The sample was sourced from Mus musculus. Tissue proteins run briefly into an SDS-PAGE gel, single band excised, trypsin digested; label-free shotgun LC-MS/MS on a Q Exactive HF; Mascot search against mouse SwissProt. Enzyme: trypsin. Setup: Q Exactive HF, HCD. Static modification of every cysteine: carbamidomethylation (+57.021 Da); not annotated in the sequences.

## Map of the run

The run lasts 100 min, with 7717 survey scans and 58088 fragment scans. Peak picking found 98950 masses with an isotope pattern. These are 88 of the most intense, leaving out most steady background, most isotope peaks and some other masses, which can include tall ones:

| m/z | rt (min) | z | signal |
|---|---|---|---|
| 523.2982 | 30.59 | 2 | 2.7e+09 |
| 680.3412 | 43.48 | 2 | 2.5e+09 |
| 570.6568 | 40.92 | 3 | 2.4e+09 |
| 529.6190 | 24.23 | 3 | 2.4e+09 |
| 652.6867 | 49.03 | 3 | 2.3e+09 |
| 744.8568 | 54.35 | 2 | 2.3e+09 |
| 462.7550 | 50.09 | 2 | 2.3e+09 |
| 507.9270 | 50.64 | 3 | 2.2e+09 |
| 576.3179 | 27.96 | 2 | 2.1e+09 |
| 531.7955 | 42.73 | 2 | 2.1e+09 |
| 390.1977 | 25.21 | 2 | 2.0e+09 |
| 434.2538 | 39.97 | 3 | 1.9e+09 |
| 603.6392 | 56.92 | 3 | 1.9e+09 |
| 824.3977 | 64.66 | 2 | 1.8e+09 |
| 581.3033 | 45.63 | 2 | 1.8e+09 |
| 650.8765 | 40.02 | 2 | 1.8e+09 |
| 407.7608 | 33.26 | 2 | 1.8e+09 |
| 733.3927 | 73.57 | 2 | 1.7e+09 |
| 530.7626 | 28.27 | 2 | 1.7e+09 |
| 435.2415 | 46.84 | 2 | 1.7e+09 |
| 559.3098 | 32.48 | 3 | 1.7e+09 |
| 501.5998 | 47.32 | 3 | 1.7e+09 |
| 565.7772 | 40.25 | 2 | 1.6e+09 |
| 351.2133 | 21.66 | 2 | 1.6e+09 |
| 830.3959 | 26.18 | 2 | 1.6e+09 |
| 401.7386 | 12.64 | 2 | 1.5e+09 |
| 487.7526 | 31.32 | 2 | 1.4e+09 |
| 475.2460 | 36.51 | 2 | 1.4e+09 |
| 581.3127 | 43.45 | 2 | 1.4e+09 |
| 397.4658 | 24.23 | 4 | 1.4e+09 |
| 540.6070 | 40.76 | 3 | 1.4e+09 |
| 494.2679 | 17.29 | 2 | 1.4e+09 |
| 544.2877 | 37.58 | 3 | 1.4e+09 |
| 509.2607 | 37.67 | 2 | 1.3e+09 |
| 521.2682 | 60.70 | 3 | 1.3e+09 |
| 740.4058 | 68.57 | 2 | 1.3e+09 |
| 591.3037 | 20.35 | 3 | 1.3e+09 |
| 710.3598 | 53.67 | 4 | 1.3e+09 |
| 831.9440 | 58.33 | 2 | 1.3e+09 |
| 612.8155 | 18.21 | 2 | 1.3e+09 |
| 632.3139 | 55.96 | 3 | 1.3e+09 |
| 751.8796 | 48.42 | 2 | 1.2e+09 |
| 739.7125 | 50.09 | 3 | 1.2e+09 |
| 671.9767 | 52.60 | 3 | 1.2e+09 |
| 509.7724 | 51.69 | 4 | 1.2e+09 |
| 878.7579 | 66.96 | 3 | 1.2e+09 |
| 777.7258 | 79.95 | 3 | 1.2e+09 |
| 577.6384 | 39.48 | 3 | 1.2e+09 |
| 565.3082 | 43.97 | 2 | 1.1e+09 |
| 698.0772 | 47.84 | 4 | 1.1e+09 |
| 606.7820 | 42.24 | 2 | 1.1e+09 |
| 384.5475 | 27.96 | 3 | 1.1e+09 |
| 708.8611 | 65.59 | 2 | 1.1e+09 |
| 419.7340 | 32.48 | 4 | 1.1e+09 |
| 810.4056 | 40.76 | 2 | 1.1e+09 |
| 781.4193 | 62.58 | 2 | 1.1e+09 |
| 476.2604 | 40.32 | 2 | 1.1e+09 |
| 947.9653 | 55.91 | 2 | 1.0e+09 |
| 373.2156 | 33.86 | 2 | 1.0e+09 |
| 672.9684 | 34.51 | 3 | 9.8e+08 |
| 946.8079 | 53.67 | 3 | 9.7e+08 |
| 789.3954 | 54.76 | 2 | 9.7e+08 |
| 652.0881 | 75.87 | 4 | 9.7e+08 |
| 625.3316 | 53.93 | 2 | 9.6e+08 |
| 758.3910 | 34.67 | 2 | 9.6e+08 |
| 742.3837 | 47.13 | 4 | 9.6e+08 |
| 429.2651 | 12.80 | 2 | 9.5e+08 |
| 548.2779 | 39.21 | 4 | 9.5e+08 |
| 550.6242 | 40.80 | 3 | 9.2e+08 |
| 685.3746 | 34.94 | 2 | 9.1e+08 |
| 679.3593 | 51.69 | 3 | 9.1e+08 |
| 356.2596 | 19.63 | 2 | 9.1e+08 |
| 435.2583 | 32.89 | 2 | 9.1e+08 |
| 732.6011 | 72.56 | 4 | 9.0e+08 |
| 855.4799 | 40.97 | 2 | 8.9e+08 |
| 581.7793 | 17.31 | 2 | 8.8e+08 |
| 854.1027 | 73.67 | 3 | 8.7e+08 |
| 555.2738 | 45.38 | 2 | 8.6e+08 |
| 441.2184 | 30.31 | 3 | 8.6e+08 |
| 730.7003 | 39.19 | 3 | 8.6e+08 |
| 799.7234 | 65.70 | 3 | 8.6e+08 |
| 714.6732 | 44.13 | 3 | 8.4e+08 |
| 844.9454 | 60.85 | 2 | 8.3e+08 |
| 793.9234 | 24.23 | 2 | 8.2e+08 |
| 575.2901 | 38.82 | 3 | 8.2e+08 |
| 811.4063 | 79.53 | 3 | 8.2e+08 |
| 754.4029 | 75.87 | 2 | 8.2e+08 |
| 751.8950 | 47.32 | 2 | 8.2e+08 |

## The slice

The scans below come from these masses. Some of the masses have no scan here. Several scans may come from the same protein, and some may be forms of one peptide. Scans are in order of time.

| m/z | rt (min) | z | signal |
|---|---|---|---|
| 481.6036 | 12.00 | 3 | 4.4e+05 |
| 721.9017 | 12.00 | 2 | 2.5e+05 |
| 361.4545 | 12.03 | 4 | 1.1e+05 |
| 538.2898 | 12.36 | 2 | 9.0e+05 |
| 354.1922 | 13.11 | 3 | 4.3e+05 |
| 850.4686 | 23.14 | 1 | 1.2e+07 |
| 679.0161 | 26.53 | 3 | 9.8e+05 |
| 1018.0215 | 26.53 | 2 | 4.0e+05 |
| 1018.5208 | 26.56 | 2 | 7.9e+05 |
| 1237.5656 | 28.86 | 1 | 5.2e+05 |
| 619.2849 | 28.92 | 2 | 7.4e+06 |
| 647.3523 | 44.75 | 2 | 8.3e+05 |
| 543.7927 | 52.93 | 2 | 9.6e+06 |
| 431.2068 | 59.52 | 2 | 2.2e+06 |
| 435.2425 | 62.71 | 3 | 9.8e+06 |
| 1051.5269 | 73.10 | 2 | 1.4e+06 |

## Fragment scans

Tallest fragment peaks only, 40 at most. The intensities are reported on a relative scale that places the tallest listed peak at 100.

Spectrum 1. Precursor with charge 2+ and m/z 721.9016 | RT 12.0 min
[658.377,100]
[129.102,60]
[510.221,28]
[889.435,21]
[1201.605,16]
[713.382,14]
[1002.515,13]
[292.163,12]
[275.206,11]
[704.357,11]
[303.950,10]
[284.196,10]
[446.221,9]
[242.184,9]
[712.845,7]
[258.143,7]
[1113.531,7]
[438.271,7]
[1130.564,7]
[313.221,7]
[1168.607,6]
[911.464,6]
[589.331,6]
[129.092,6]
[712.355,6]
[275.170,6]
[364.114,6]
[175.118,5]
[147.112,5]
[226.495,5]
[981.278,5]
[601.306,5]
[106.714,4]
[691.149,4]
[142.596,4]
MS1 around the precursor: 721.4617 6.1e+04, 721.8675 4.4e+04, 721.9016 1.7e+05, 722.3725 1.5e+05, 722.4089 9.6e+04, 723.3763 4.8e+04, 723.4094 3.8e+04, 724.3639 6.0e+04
Peak labels: 147.112 y1 +K | 275.170 y2 +Q | 589.331 y5 +EGK | 704.357 y6 +D | 889.435 y8 +GQ | 1002.515 y9 +L | 1130.564 y10 +Q | 1201.605 y11 +A | 601.306 y11(2+) | 242.184 b2 +LK | 313.221 b3 +A | 1168.607 b11 | 129.102 y1-H2O | 258.143 y2-NH3 | 1113.531 y10-NH3 | 713.382 precursor-NH3(2+)
Suggested sequence: LKAQLGQDEGKQK
Probability: 99%

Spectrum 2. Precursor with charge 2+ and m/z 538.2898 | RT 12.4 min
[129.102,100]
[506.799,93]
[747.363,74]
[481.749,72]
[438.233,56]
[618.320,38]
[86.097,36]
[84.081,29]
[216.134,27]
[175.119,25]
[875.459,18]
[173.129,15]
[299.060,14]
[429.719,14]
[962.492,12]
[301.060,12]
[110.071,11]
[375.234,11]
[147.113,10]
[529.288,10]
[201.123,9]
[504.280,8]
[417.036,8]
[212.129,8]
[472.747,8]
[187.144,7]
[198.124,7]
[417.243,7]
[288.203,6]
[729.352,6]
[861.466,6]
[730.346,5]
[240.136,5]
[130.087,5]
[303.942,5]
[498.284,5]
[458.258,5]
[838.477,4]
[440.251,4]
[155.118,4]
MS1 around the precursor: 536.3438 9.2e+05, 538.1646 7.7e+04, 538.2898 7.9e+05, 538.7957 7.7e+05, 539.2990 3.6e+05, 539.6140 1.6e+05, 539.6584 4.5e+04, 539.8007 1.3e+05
Peak labels: 175.119 y1 +R | 288.203 y2 +L | 375.234 y3 +S | 504.280 y4 +E | 618.320 y5 +N | 747.363 y6 +E | 875.459 y7 +K | 438.233 y7(2+) | 962.492 y8 +S | 481.749 y8(2+) | 201.123 b2 +LS | 458.258 b4 +KE | 729.352 y6-H2O | 429.719 y7-NH3(2+) | 472.747 y8-H2O(2+) | 440.251 b4-H2O | 173.129 a2 | 529.288 precursor-H2O(2+) | 198.124 int SK-H2O | 216.134 int SK | 84.081 imm K-NH3 | 86.097 imm L/I
Suggested sequence: LSKENESLR
Probability: 99%

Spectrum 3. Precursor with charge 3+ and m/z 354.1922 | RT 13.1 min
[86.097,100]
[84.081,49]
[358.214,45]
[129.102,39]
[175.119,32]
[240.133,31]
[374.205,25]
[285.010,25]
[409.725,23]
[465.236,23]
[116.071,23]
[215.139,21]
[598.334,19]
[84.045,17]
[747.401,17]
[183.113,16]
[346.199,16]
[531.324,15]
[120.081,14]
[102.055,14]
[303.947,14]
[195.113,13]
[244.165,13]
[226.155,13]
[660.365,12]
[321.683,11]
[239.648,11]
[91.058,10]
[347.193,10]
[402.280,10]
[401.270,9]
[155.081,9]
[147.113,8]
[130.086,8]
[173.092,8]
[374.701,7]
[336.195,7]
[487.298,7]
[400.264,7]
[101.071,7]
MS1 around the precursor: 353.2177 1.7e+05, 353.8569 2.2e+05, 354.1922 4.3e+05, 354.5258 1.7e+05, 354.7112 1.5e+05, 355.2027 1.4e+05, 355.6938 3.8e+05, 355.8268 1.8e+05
Peak labels: 175.119 y1 +R | 402.280 y3 +KV | 531.324 y4 +E | 660.365 y5 +E | 747.401 y6 +S | 374.205 y6(2+) | 409.725 y7(2+) +A | 321.683 y5-H2O(2+) | 465.236 y8-H2O(2+) | 215.139 a2 | 84.045 imm E-H2O | 84.081 imm K-NH3 | 86.097 imm L/I | 102.055 imm E
Suggested sequence: LEASEEKVR
Probability: 99%

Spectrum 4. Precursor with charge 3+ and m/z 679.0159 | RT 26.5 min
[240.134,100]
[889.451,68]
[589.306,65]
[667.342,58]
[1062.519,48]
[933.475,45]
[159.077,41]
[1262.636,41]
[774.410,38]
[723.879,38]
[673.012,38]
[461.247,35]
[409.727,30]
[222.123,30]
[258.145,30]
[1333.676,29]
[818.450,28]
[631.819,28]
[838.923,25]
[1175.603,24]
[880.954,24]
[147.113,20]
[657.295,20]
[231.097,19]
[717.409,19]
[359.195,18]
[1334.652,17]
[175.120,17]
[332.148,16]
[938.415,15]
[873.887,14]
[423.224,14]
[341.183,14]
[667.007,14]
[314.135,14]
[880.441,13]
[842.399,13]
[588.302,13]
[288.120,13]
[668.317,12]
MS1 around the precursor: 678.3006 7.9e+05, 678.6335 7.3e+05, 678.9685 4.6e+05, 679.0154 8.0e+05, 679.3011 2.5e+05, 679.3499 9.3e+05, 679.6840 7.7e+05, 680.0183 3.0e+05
Peak labels: 175.120 y1 +R | 461.247 y4 +TNA | 589.306 y5 +Q | 717.409 y6 +K | 818.450 y7 +T | 409.727 y7(2+) | 933.475 y8 +D | 1062.519 y9 +E | 1175.603 y10 +L | 588.302 y10(2+) | 1262.636 y11 +S | 631.819 y11(2+) | 1333.676 y12 +A | 667.342 y12(2+) | 774.410 y14(2+) +TL | 838.923 y15(2+) +E | 889.451 y16(2+) +T | 258.145 b2 +EK | 359.195 b3 +T | 723.879 b13(2+) | 222.123 y4-H2O(2+) | 880.441 y16-H2O(2+) | 240.134 b2-H2O | 341.183 b3-H2O | 673.012 precursor-H2O(3+) | 159.077 int AS | 231.097 int TE | 314.135 int TET-H2O | 332.148 int TET
Suggested sequence: EKTETLASLEDTKQTNAR
Probability: 99%

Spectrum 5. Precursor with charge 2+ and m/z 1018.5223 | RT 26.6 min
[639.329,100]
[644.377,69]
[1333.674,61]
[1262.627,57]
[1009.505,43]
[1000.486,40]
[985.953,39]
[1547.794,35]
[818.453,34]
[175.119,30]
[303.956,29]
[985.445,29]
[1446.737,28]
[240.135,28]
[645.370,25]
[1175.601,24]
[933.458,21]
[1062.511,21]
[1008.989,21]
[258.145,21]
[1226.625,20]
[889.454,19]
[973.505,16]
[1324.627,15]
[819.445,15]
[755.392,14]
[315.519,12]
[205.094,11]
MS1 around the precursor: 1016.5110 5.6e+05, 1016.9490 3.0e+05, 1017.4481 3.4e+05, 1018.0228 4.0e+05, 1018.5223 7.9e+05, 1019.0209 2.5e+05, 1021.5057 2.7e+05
Peak labels: 175.119 y1 +R | 818.453 y7 | 933.458 y8 +D | 1062.511 y9 +E | 1175.601 y10 +L | 1262.627 y11 +S | 1333.674 y12 +A | 1547.794 y14 +TL | 889.454 y16(2+) +TE | 258.145 b2 +EK | 973.505 b9 | 1446.737 b13 | 240.135 b2-H2O | 755.392 b7-H2O | 1009.505 precursor-NH3(2+)
Suggested sequence: EKTETLASLEDTKQTNAR with an M+1 precursor
Probability: 99%

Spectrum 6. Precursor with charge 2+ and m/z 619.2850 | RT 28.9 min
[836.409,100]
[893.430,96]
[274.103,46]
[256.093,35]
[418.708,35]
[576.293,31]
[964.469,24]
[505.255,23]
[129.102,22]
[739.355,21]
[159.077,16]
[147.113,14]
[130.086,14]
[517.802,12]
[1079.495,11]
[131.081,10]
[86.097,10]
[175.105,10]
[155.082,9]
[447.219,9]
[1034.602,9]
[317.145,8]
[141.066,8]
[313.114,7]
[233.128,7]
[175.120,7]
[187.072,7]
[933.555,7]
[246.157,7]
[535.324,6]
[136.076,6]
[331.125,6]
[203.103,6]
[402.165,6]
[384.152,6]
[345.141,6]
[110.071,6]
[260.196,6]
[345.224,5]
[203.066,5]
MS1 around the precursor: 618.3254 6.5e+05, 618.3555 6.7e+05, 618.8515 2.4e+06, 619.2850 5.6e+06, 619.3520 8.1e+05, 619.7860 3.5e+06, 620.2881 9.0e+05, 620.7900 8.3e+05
Peak labels: 175.120 y1 +R | 246.157 y2 +A | 345.224 y3 +V | 505.255 y4 +C | 576.293 y5 +A | 739.355 y6 +Y | 836.409 y7 +P | 418.708 y7(2+) | 893.430 y8 +G | 447.219 y8(2+) | 964.469 y9 +A | 1079.495 y10 +D | 159.077 b2 +AS | 274.103 b3 +D | 345.141 b4 +A | 402.165 b5 +G | 141.066 b2-H2O | 256.093 b3-H2O | 384.152 b5-H2O | 131.081 a2 | 317.145 a4 | 155.082 int GP | 187.072 int DA | 203.066 int SD | 331.125 int SDAG | 136.076 imm Y
Suggested sequence: ASDAGPYACVAR
Probability: 99%

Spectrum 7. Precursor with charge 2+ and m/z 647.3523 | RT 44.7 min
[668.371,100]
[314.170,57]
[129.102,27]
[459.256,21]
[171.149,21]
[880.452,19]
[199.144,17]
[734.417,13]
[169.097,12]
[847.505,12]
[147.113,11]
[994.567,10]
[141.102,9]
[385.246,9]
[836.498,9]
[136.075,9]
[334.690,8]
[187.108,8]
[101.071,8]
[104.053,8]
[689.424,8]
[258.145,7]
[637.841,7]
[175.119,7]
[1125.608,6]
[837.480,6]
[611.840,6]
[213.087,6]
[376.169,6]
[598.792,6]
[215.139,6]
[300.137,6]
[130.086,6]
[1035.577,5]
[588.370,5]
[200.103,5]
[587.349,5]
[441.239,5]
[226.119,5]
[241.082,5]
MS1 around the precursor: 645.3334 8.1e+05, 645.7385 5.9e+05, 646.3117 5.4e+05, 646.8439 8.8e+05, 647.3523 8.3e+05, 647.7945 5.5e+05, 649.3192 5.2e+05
Peak labels: 147.113 y1 +K | 459.256 y4 +PQS | 587.349 y5 +K | 734.417 y6 +F | 847.505 y7 +I | 994.567 y8 +F | 1125.608 y9 +M | 611.840 y10(2+) +P | 169.097 b2 +AP | 300.137 b3 +M | 129.102 y1-H2O | 130.086 y1-NH3 | 441.239 y4-H2O | 141.102 a2 | 376.169 int PMF | 101.071 imm Q | 104.053 imm M
Suggested sequence: APMFIFKPQSK
Probability: 99%

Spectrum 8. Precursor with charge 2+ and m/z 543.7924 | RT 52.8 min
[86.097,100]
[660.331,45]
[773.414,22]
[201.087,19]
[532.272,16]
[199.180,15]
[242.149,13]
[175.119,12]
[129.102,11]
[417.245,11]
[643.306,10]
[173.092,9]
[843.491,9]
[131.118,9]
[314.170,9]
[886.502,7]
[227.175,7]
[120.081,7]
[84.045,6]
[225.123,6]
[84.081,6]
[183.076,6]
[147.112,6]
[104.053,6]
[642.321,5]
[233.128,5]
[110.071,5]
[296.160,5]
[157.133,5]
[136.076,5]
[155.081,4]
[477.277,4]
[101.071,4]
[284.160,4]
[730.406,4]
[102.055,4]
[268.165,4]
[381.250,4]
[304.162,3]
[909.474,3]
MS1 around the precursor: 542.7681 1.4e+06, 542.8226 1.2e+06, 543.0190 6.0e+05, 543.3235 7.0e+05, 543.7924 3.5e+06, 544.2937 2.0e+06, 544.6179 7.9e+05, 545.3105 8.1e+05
Peak labels: 175.119 y1 +R | 304.162 y2 +E | 417.245 y3 +L | 532.272 y4 +D | 660.331 y5 +Q | 773.414 y6 +I | 886.502 y7 +L | 201.087 b2 +EA | 314.170 b3 +L | 642.321 y5-H2O | 643.306 y5-NH3 | 183.076 b2-H2O | 296.160 b3-H2O | 102.055 a1 | 173.092 a2 | 199.180 int LI-CO | 227.175 int LI | 242.149 int IQ | 84.045 imm E-H2O | 86.097 imm L/I | 101.071 imm Q
Suggested sequence: EALIQDLER
Probability: 99%

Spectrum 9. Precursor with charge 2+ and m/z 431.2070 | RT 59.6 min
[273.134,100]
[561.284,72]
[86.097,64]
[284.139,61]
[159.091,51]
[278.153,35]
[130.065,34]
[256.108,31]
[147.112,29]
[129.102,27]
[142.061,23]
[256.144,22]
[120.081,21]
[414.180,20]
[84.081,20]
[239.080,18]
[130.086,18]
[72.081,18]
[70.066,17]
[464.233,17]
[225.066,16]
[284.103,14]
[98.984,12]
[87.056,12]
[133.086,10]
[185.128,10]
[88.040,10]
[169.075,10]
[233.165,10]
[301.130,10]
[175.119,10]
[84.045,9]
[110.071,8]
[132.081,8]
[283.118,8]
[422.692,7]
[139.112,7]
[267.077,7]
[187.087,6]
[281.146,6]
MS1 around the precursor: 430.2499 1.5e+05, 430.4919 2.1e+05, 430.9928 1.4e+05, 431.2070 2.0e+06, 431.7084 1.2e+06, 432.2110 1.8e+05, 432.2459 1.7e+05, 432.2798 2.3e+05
Peak labels: -
Suggested sequence: none found

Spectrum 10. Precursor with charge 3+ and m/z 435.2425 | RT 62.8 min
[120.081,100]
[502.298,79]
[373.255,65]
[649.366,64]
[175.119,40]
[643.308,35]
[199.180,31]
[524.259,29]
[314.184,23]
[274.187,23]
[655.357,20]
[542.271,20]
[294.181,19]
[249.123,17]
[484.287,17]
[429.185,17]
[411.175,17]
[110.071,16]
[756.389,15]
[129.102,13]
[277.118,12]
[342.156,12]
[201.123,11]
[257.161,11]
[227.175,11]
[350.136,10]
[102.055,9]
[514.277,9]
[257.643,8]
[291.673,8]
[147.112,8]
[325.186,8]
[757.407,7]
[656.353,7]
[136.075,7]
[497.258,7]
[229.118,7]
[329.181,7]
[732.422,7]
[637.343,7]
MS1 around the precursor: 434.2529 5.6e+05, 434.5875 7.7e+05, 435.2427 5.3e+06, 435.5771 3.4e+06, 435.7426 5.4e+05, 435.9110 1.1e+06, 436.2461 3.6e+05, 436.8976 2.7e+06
Peak labels: 175.119 y1 +R | 274.187 y2 +V | 373.255 y3 +V | 502.298 y4 +E | 649.366 y5 +F | 325.186 y5(2+) | 342.156 b3 +GFH | 429.185 b4 +S | 542.271 b5 +L | 655.357 b6 +I | 257.161 y2-NH3 | 484.287 y4-H2O | 411.175 b4-H2O | 524.259 b5-H2O | 637.343 b6-H2O | 514.277 a5 | 199.180 int LI-CO | 201.123 int SL | 227.175 int LI | 229.118 int EV | 249.123 int FE-CO | 277.118 int FE | 102.055 imm E | 110.071 imm H | 120.081 imm F
Suggested sequence: GFHSLIFEVVR
Probability: 99%

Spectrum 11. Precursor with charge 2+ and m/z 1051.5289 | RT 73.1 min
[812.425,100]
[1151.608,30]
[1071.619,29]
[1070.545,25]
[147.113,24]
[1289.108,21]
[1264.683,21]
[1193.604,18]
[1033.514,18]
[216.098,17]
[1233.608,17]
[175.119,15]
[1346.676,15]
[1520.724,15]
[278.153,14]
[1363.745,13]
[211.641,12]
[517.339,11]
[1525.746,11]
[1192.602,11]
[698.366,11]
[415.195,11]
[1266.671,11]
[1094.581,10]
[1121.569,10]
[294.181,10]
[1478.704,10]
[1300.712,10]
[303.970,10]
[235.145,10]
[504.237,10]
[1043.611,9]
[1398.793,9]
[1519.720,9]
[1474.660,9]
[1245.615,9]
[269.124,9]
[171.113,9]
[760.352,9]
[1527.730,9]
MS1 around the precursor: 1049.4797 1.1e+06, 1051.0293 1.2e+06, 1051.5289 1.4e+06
Peak labels: 147.113 y1 +K | 517.339 y5 | 1094.581 y10 | 1151.608 y11 +G | 1264.683 y12 +I | 1363.745 y13 +V
Suggested sequence: YTEQSEVIGNFTSQLSAVK with an M+1 precursor
Probability: 90%

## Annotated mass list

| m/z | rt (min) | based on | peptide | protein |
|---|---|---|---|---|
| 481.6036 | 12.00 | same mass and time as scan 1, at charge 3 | LKAQLGQDEGKQK | Hars1 |
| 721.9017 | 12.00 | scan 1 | LKAQLGQDEGKQK | Hars1 |
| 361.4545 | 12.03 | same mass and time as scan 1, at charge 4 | LKAQLGQDEGKQK | Hars1 |
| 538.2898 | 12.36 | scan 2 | LSKENESLR | Clip1 |
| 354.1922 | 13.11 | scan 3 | LEASEEKVR | Hars1 |
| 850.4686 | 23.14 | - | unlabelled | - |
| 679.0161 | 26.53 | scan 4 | EKTETLASLEDTKQTNAR | Clip1 |
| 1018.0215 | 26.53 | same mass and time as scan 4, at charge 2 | EKTETLASLEDTKQTNAR | Clip1 |
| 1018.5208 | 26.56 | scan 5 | EKTETLASLEDTKQTNAR with an M+1 precursor | Clip1 |
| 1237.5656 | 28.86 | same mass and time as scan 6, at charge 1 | ASDAGPYACVAR | Myot |
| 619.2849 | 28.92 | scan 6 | ASDAGPYACVAR | Myot |
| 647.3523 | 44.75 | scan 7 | APMFIFKPQSK | Myot |
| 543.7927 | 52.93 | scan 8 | EALIQDLER | Myot |
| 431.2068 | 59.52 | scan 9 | unlabelled | - |
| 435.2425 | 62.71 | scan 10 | GFHSLIFEVVR | Myot |
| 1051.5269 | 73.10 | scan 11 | YTEQSEVIGNFTSQLSAVK with an M+1 precursor | Clip1 |

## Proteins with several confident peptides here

- Scans 1 and 3: 2 peptides of Histidine--tRNA ligase, cytoplasmic (Hars1, Q61035). These scans cover residues 41-53 and 397-405 of its 509 residues.
- Scans 2, 4, 5 and 11: 3 peptides of CAP-Gly domain-containing linker protein 1 (Clip1, Q922J3). These scans cover residues 551-559, 705-723 and 1054-1071 of its 1391 residues.
- Scans 6, 7, 8 and 10: 4 peptides of Myotilin (Myot, Q9JIF9). These scans cover residues 154-162, 302-324 and 346-356 of its 496 residues.